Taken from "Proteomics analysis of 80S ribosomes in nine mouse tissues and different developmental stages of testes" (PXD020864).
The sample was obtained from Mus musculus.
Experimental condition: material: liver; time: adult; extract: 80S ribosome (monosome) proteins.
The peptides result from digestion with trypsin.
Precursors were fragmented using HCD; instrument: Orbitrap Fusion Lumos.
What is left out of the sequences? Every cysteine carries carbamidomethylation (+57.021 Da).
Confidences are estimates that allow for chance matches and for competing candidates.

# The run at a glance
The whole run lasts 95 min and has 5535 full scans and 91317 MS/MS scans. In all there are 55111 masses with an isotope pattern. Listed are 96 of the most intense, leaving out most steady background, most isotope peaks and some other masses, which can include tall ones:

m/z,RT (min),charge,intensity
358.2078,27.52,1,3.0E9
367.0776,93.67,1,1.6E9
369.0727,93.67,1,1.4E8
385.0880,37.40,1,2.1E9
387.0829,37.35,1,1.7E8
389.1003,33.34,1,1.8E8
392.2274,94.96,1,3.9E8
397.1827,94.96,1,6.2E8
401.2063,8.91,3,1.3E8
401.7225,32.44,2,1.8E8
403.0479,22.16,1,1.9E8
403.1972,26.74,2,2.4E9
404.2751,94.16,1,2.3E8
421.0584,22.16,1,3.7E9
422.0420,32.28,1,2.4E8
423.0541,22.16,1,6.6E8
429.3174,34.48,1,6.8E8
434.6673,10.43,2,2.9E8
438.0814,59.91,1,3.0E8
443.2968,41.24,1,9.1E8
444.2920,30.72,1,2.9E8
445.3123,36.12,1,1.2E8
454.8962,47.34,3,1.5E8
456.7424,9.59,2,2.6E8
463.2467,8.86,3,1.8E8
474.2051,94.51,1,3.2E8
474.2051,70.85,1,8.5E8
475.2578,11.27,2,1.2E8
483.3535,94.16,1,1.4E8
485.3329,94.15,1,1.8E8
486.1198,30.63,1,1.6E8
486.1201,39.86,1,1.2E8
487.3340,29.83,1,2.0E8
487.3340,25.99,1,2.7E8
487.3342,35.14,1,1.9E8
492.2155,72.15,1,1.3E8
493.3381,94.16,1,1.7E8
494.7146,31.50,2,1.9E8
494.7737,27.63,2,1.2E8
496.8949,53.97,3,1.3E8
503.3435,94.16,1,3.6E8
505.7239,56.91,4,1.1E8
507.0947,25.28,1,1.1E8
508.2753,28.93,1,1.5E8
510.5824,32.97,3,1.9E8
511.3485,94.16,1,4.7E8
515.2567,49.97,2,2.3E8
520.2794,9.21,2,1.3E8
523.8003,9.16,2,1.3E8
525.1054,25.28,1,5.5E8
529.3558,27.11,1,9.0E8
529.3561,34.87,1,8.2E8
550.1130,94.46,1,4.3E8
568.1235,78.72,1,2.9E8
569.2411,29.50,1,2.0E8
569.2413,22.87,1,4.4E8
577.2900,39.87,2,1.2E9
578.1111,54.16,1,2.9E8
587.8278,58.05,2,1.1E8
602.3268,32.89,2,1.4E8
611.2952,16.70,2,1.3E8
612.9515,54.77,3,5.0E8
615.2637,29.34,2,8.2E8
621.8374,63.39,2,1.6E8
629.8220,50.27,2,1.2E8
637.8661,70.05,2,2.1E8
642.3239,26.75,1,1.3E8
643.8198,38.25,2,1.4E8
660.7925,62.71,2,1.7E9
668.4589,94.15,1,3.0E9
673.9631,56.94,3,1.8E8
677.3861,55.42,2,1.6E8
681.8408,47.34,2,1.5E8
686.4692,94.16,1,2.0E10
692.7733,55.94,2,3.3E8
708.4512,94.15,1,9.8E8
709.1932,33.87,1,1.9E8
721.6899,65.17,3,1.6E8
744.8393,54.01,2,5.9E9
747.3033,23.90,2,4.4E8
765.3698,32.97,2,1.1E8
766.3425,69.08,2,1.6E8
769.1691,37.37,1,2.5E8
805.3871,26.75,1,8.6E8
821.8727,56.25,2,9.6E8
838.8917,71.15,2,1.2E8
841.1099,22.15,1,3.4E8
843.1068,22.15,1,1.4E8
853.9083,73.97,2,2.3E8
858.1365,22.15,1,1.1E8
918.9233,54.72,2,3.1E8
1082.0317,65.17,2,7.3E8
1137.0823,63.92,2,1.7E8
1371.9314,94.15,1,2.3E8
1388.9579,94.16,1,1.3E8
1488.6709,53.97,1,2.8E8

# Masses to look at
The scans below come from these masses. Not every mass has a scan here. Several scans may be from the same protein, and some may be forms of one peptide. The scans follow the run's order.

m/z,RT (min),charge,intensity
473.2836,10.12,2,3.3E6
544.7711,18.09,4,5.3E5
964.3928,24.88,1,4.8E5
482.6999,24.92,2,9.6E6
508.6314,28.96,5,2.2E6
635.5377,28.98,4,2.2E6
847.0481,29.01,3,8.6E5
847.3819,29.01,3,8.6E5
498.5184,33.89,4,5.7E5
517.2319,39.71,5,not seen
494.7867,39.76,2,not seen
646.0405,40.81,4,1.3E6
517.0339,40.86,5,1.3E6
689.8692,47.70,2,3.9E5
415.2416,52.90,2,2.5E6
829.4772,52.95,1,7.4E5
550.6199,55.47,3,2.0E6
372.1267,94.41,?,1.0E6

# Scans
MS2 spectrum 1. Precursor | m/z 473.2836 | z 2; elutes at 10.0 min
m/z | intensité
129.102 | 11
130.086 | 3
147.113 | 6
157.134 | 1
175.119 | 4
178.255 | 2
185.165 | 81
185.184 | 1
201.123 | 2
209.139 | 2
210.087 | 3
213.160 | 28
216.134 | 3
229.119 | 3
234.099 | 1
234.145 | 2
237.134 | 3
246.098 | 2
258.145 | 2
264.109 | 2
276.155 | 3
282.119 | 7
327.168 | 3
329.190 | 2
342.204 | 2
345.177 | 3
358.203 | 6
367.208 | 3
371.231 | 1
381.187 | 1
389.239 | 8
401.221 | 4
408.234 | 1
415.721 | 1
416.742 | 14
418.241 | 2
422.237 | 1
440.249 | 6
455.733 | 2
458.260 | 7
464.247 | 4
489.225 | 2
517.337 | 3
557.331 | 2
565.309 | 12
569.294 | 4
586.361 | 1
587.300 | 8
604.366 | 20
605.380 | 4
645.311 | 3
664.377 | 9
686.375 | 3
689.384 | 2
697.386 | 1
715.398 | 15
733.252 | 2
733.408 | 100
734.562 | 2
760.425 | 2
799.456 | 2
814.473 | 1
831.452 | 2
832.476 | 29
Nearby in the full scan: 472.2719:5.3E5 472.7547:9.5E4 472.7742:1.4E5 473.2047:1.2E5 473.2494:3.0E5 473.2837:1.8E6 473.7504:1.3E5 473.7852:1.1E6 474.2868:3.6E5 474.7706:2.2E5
Leading candidate: LVESKLEK
Certainty: very high, 99%
Ions assigned: 129.102 y(1)-H2O, 130.086 y(1)-NH3, 147.113 y(1), 185.165 a(2), 201.123 VE-CO internal, 213.160 b(2), 216.134 SK internal, 229.119 VE internal, 258.145 y(2)-H2O, 276.155 y(2), 327.168 ESK-H2O internal, 342.204 b(3), 345.177 ESK internal, 358.203 y(6)-H2O 2+, 367.208 y(6) 2+, 371.231 y(3)-H2O, 389.239 y(3), 416.742 y(7) 2+, 458.260 ESKL internal, 517.337 y(4), 557.331 b(5), 586.361 y(5)-H2O, 604.366 y(5), 715.398 y(6)-H2O, 733.408 y(6), 799.456 b(7), 814.473 y(7)-H2O, 832.476 y(7)

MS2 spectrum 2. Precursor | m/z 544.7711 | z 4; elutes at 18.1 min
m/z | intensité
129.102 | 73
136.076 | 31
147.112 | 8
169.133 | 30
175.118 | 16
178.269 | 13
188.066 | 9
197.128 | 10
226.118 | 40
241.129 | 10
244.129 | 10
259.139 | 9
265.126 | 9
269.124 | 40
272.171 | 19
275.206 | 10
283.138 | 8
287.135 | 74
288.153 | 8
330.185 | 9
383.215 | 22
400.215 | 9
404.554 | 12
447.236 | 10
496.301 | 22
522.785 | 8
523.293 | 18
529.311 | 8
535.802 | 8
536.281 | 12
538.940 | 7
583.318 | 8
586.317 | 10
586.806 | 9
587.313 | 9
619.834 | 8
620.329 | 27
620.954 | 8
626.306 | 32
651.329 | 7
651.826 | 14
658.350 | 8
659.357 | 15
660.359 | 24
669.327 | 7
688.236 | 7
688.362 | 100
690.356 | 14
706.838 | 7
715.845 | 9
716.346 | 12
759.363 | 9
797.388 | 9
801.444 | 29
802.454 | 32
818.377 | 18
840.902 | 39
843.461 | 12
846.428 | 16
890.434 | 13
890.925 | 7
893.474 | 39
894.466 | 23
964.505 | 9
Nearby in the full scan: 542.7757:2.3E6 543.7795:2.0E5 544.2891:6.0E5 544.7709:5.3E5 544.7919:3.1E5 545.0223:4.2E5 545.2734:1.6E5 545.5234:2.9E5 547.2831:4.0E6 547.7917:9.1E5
Leading candidate: GNKPVSYEEAHAPHYIAHR
Certainty: very high, 99%
Ions assigned: 136.076 imm Y, 175.118 y(1), 272.171 a(3), 283.138 b(3)-NH3, 330.185 y(5) 2+, 383.215 y(3), 447.236 y(7) 2+, 496.301 y(4), 583.318 b(6), 586.806 y(10) 2+, 587.313 y(10) 2+ isotope, 626.306 y(16) 3+, 651.329 y(11) 2+, 659.357 y(5), 706.838 y(12)-H2O 2+, 715.845 y(12) 2+, 716.346 y(12) 2+ isotope, 759.363 b(14) 2+, 797.388 y(13) 2+, 840.902 b(15) 2+, 890.434 y(15) 2+, 893.474 y(7), 964.505 y(8)

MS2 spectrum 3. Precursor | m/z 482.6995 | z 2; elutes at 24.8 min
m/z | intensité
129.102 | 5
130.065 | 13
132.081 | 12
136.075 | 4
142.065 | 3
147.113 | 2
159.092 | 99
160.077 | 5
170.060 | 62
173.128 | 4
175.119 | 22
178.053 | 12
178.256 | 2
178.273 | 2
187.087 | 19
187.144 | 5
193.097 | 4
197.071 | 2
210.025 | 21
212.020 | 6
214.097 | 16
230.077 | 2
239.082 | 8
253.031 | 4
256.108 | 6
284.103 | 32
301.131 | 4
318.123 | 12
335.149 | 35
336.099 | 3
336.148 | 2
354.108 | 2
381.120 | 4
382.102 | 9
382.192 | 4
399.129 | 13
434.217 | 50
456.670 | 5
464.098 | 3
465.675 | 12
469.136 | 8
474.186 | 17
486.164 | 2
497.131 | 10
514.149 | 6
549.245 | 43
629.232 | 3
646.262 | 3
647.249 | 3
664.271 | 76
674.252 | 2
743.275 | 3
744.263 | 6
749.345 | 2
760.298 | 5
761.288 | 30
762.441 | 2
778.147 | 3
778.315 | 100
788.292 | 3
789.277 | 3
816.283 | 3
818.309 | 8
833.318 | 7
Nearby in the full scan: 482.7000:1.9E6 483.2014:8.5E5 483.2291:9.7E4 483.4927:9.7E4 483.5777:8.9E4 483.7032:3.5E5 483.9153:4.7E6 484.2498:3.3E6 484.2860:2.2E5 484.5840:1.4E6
Leading candidate: WNDDVCR
Certainty: very high, 99%
Ions assigned: 159.092 imm W, 175.119 y(1), 230.077 ND internal, 284.103 b(2)-NH3, 301.131 b(2), 318.123 y(2)-NH3, 335.149 y(2), 399.129 b(3)-NH3, 434.217 y(3), 474.186 parent-NH3 2+, 549.245 y(4), 646.262 y(5)-H2O, 647.249 y(5)-NH3, 664.271 y(5), 760.298 y(6)-H2O, 761.288 y(6)-NH3, 778.315 y(6)

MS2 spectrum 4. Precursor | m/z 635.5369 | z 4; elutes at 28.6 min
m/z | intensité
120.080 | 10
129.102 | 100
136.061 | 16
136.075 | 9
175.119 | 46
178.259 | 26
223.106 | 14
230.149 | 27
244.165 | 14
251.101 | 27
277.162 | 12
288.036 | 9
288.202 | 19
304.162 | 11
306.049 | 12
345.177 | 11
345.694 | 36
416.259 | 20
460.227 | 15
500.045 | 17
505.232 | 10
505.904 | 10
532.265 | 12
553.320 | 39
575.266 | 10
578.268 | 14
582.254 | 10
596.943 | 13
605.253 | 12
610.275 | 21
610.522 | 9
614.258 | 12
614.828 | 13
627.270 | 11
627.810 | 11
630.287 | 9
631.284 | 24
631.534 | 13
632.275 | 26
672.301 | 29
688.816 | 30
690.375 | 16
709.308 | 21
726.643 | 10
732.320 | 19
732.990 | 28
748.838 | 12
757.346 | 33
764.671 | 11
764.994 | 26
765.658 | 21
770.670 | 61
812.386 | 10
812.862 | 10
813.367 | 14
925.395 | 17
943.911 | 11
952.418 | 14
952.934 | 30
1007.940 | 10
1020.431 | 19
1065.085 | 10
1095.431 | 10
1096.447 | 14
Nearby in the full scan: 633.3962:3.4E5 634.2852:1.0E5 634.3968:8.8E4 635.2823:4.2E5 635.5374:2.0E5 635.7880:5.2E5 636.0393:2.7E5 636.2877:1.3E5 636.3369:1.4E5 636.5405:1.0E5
Leading candidate: TKDYQDFQHLDNDNDHHQLR
Certainty: very high, 99%
Ions assigned: 120.080 imm F, 136.075 imm Y, 175.119 y(1), 230.149 b(2), 277.162 y(4) 2+, 288.202 y(2), 345.177 b(3), 345.694 y(5) 2+, 416.259 y(3), 460.227 y(7) 2+, 505.232 y(12) 3+, 553.320 y(4), 582.254 b(9) 2+, 596.943 y(14) 3+, 610.275 y(19) 4+, 610.522 y(19) 4+ isotope, 630.287 b(10)-NH3 2+, 631.284 parent-NH3 4+, 631.534 parent-NH3 4+ isotope, 632.275 y(10) 2+, 688.816 y(11) 2+, 690.375 y(5), 732.320 y(17) 3+, 748.838 y(12)-NH3 2+, 757.346 y(12) 2+, 770.670 y(18) 3+, 812.862 y(13)-NH3 2+, 813.367 y(19) 3+, 925.395 b(15) 2+, 943.911 y(15)-NH3 2+, 952.418 y(15) 2+, 1007.940 y(16)-NH3 2+

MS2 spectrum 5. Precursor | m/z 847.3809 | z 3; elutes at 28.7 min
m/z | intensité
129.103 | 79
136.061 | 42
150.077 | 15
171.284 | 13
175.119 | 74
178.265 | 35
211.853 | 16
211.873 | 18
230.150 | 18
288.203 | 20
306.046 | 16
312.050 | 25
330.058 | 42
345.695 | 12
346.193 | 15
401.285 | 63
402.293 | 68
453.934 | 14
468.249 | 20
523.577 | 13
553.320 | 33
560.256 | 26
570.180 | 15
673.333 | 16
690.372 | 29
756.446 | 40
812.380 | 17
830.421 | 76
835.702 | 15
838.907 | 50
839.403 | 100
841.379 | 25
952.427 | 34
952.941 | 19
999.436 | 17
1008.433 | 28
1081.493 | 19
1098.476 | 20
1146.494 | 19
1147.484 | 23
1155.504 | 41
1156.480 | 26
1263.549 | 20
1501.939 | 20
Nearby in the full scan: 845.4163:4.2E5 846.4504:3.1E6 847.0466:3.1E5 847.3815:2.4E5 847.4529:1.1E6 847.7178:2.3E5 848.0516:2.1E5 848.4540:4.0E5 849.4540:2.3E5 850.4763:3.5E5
Leading candidate: TKDYQDFQHLDNDNDHHQLR via the M+1 peak
Certainty: high, 90%
Ions assigned: 175.119 y(1), 230.150 b(2), 288.203 y(2), 345.695 y(5) 2+, 553.320 y(4), 690.372 y(5), 812.380 y(13)-H2O 2+, 841.379 parent-NH3 3+, 952.427 y(15) 2+, 1008.433 b(8)-H2O, 1146.494 b(9)-NH3, 1155.504 y(18) 2+, 1263.549 y(10)

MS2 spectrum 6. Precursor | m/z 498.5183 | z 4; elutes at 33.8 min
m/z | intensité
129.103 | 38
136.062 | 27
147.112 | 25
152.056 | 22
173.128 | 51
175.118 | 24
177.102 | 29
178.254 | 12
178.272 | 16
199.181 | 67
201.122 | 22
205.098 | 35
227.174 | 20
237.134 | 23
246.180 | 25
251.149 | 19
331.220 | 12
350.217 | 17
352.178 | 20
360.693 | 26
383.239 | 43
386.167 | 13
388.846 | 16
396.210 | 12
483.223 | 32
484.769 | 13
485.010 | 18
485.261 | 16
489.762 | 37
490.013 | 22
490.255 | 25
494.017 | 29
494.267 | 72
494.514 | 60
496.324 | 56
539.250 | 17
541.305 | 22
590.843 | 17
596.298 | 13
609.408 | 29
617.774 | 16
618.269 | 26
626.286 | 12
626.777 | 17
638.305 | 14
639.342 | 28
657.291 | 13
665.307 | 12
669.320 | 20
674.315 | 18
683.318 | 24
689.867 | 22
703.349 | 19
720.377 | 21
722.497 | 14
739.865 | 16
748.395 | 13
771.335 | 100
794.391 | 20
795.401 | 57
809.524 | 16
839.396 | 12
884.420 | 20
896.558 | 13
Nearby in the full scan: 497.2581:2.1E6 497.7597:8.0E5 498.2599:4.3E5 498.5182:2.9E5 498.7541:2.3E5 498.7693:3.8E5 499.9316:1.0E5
Leading candidate: QQKDLTEDHSSLLLHVK
Certainty: very high, 99%
Ions assigned: 129.103 y(1)-H2O, 147.112 y(1), 246.180 y(2), 350.217 LHV internal, 383.239 y(3), 483.223 b(4)-NH3, 494.017 parent-H2O 4+, 494.267 parent-NH3 4+, 494.514 parent-NH3 4+ isotope, 496.324 y(4), 539.250 b(9)-H2O 2+, 596.298 b(5)-NH3, 609.408 y(5), 626.286 b(11)-H2O 2+, 626.777 b(11)-NH3 2+, 639.342 y(11) 2+, 683.318 b(12)-NH3 2+, 689.867 y(12) 2+, 722.497 y(6), 739.865 b(13)-NH3 2+, 795.401 y(14)-NH3 2+, 809.524 y(7), 896.558 y(8)

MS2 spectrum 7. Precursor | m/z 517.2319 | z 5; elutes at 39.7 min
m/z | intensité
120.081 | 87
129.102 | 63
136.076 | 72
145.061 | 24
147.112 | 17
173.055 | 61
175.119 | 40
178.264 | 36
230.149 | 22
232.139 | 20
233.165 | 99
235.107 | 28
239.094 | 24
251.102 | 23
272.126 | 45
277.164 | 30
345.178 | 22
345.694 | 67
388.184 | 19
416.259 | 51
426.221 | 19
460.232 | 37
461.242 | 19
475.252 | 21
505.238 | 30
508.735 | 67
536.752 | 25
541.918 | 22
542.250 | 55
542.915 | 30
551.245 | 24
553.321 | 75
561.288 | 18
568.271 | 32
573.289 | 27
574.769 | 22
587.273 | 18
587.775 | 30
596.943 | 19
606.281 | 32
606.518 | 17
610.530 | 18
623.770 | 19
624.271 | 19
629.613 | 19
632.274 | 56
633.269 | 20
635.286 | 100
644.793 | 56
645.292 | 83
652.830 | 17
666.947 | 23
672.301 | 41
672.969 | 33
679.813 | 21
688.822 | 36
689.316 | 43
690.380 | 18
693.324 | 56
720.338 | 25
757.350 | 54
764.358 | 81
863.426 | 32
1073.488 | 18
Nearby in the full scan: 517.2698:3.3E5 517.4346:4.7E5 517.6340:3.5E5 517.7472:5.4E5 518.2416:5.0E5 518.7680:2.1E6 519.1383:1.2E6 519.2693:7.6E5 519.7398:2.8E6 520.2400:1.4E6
Compared with scan 4, this peptide measures about 43.00 Da heavier. The peaks in common include scan 4's y(5), y(5) 2+, y(7) 2+, y(10) 2+, y(11) 2+, y(12) 2+, y(12) 3+ and y(14) 3+. Moved by the same mass: that scan's b(3) to 388.184.
Leading candidate: (carb)-TKDYQDFQHLDNDNDHHQLR
Certainty: high, 85%
Ions assigned: 120.081 imm F, 136.076 imm Y, 145.061 b(1), 175.119 y(1), 277.164 y(4) 2+, 345.694 y(5) 2+, 388.184 b(3), 416.259 y(3), 460.232 y(7) 2+, 505.238 y(12) 3+, 508.735 y(8)-H2O 2+, 551.245 b(4), 553.321 y(4), 574.769 y(9) 2+, 596.943 y(14) 3+, 623.770 y(10)-NH3 2+, 624.271 y(10)-NH3 2+ isotope, 632.274 y(10) 2+, 635.286 y(15) 3+, 679.813 y(11)-H2O 2+, 688.822 y(11) 2+, 690.380 y(5), 757.350 y(12) 2+

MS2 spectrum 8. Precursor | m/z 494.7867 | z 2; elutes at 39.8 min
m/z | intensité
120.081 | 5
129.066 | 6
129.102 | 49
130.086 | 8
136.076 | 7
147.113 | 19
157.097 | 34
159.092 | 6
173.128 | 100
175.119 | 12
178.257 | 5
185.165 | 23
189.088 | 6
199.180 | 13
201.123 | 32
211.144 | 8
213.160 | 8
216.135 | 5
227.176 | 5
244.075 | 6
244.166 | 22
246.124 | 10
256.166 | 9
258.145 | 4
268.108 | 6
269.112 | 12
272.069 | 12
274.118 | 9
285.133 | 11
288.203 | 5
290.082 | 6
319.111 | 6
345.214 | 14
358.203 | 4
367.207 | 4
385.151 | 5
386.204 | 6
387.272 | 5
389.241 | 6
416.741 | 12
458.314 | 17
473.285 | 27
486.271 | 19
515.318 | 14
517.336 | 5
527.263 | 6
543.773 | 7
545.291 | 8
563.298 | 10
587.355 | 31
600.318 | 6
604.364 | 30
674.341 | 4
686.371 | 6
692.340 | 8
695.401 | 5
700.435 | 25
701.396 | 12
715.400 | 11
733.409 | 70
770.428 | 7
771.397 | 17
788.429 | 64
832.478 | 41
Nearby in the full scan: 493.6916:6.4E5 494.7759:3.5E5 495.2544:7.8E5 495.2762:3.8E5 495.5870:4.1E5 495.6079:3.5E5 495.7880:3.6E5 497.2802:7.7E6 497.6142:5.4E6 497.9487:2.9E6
Against scan 1, this peptide measures about 43.01 Da heavier. Recurring here: scan 1's y(1), y(3), y(4), y(5), y(6), y(6) 2+, y(7) and y(7) 2+. Shifted by that mass: that scan's b(2) to 256.166.
Leading candidate: (carb)-LVESKLEK
Certainty: high, 85%
Ions assigned: 129.102 a(1), 130.086 y(1)-NH3, 147.113 y(1), 157.097 b(1), 256.166 b(2), 258.145 y(2)-H2O, 358.203 y(6)-H2O 2+, 367.207 y(6) 2+, 389.241 y(3), 416.741 y(7) 2+, 486.271 parent-NH3 2+, 517.336 y(4), 604.364 y(5), 695.401 b(6)-H2O, 715.400 y(6)-H2O, 733.409 y(6), 832.478 y(7)

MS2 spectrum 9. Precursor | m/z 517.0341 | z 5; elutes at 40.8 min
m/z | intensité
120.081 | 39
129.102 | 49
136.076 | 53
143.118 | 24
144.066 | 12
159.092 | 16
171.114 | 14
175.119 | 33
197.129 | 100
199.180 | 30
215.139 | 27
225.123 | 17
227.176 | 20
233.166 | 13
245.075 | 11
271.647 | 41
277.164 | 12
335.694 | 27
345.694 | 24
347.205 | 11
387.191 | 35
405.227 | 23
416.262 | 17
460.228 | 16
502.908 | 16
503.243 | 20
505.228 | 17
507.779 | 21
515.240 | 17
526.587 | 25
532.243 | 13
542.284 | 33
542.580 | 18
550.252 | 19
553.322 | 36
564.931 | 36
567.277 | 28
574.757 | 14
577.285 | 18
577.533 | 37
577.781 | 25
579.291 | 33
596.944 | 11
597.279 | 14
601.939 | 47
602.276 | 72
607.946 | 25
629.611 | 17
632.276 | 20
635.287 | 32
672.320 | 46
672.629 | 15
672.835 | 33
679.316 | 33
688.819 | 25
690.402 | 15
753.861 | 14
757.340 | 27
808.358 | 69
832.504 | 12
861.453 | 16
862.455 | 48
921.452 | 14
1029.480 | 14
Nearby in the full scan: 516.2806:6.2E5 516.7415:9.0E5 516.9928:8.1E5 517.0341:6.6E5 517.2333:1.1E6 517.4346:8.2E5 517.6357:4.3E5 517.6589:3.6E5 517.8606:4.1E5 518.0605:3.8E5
Relative to scan 4, the neutral mass is about 42.02 Da heavier. Shared peaks include scan 4's y(3), y(4), y(4) 2+, y(5) 2+, y(7) 2+, y(10) 2+, y(11) 2+ and y(14) 3+. Shifted by that mass: scan 4's b(3) to 387.191.
Leading candidate: (ac)-TKDYQDFQHLDNDNDHHQLR
Certainty: very high, 99%
Ions assigned: 120.081 imm F, 136.076 imm Y, 144.066 b(1), 175.119 y(1), 277.164 y(4) 2+, 345.694 y(5) 2+, 387.191 b(3), 416.262 y(3), 460.228 y(7) 2+, 532.243 b(4)-H2O, 550.252 b(4), 553.322 y(4), 596.944 y(14) 3+, 597.279 y(14) 3+ isotope, 632.276 y(10) 2+, 635.287 y(15) 3+, 688.819 y(11) 2+

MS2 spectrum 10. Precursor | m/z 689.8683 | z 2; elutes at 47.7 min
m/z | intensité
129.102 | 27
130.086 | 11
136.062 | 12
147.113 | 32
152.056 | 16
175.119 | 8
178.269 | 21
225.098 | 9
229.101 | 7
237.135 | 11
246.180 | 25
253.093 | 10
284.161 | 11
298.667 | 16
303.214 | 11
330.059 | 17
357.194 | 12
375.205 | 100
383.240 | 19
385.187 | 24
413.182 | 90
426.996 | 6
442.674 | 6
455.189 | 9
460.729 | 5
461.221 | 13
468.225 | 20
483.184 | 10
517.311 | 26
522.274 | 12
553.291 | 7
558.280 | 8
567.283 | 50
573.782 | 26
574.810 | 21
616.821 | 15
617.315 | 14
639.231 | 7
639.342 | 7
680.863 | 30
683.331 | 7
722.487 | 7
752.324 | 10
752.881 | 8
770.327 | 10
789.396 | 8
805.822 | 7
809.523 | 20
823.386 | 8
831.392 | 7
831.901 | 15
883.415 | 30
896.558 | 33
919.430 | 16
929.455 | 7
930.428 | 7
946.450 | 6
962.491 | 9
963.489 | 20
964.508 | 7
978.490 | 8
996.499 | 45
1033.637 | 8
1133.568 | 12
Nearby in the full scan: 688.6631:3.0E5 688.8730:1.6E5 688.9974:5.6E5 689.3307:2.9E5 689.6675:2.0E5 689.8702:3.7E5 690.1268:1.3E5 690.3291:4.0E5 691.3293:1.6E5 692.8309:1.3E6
Relative to scan 6, the neutral mass is about 612.32 Da lighter. Recurring here: scan 6's y(1), y(2), y(3), y(6), y(7), y(8) and y(11) 2+.
Leading candidate: TEDHSSLLLHVK
Certainty: very high, 99%
Ions assigned: 129.102 y(1)-H2O, 130.086 y(1)-NH3, 147.113 y(1), 246.180 y(2), 383.240 y(3), 455.189 a(4), 483.184 b(4), 517.311 y(9) 2+, 558.280 b(10)-H2O 2+, 567.283 b(10) 2+, 616.821 b(11) 2+, 639.231 b(6)-H2O, 639.342 y(11) 2+, 680.863 parent-H2O 2+, 722.487 y(6), 752.324 b(7)-H2O, 770.327 b(7), 809.523 y(7), 883.415 b(8), 896.558 y(8), 978.490 b(9)-H2O, 996.499 b(9), 1133.568 b(10)

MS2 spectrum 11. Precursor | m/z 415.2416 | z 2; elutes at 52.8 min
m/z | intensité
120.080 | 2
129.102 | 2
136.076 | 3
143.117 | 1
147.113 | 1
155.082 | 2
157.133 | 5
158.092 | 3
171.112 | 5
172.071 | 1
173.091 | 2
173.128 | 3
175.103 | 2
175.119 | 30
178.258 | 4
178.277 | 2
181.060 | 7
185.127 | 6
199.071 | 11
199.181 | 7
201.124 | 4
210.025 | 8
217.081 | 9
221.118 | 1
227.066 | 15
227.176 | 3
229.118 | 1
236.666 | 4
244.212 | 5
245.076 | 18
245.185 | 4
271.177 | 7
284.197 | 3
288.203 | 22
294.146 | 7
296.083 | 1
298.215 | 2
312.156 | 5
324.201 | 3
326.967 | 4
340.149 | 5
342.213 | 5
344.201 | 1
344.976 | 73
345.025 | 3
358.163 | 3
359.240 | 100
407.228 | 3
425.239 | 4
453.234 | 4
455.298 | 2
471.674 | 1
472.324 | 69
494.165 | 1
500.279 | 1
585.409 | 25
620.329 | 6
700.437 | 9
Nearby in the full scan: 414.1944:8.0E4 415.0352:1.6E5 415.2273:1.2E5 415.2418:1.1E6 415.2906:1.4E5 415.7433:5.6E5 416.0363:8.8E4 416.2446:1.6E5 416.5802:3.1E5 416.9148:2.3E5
Leading candidate: EDLLALR
Certainty: very high, 99%
Ions assigned: 157.133 LA-CO internal, 158.092 y(1)-NH3, 175.119 y(1), 185.127 LA internal, 199.181 LL-CO internal, 201.124 DL-CO internal, 217.081 a(2), 227.066 b(2)-H2O, 227.176 LL internal, 229.118 DL internal, 236.666 y(4) 2+, 245.076 b(2), 271.177 y(2)-NH3, 288.203 y(2), 298.215 LLA internal, 340.149 b(3)-H2O, 342.213 y(3)-NH3, 358.163 b(3), 359.240 y(3), 453.234 b(4)-H2O, 455.298 y(4)-NH3, 472.324 y(4), 585.409 y(5), 700.437 y(6)

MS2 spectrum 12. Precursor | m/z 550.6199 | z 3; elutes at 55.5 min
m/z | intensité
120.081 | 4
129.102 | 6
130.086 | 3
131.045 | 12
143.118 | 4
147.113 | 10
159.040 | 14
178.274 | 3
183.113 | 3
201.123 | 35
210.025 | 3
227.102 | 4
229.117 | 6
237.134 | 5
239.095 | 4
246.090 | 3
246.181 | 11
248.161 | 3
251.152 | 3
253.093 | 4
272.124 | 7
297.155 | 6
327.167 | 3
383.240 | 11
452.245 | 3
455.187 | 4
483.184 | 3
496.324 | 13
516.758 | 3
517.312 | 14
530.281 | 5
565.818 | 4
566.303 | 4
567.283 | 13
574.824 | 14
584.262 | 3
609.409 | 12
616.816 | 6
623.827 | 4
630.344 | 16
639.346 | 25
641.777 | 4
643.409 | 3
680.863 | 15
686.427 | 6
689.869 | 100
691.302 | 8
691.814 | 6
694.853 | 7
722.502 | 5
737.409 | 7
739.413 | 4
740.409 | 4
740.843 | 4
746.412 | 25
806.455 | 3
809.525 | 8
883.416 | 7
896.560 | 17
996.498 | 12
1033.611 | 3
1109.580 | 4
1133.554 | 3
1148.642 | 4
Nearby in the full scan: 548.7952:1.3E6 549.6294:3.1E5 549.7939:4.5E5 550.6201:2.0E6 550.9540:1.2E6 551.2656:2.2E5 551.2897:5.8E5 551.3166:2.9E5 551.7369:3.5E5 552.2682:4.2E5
Against scan 10, the neutral mass is about 271.12 Da heavier. Shared peaks include scan 10's y(1), y(2), y(3), y(7), y(8), y(9) 2+ and y(11) 2+.
Leading candidate: (carb)-DLTEDHSSLLLHVK
Certainty: high, 90%
Ions assigned: 129.102 y(1)-H2O, 130.086 y(1)-NH3, 131.045 a(1), 147.113 y(1), 159.040 b(1), 183.113 SL-H2O internal, 201.123 SL internal, 237.134 HV internal, 246.181 y(2), 251.152 LH internal, 253.093 DH internal, 272.124 b(2), 383.240 y(3), 483.184 TEDH internal, 496.324 y(4), 517.312 y(9) 2+, 565.818 y(10)-H2O 2+, 574.824 y(10) 2+, 609.409 y(5), 630.344 y(11)-H2O 2+, 639.346 y(11) 2+, 680.863 y(12)-H2O 2+, 689.869 y(12) 2+, 737.409 y(13)-H2O 2+, 746.412 y(13) 2+, 809.525 y(7), 896.560 y(8), 1033.611 y(9), 1148.642 y(10)

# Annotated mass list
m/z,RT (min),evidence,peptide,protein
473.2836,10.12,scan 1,LVESKLEK,Asgr1
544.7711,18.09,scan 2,GNKPVSYEEAHAPHYIAHR,Mrps24
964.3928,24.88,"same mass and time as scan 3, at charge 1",WNDDVCR,Asgr1
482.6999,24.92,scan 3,WNDDVCR,Asgr1
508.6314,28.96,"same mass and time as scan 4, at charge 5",TKDYQDFQHLDNDNDHHQLR,Asgr1
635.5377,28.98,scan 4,TKDYQDFQHLDNDNDHHQLR,Asgr1
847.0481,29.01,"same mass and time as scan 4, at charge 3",TKDYQDFQHLDNDNDHHQLR,Asgr1
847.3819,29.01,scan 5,TKDYQDFQHLDNDNDHHQLR via the M+1 peak,Asgr1
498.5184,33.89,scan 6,QQKDLTEDHSSLLLHVK,Asgr1
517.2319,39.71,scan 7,(carb)-TKDYQDFQHLDNDNDHHQLR,Asgr1
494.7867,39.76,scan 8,(carb)-LVESKLEK,Asgr1
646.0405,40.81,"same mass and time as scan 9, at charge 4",(ac)-TKDYQDFQHLDNDNDHHQLR,Asgr1
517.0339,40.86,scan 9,(ac)-TKDYQDFQHLDNDNDHHQLR,Asgr1
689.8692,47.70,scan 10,TEDHSSLLLHVK,Asgr1
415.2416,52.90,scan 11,EDLLALR,Asgr1 (or a close relative)
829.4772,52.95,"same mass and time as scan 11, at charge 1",EDLLALR,Asgr1 (or a close relative)
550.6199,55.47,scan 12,(carb)-DLTEDHSSLLLHVK,Asgr1
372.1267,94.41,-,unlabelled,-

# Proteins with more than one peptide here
- Scans 1, 3, 4, 5, 6, 7, 8, 9, 10, 11 and 12: 7 peptides of Asialoglycoprotein receptor 1 (Asgr1, P34927). These scans cover residues 2-21, 67-73, 103-127 and 263-269 of its 284 residues. 1 of the peptides could also come from a close relative.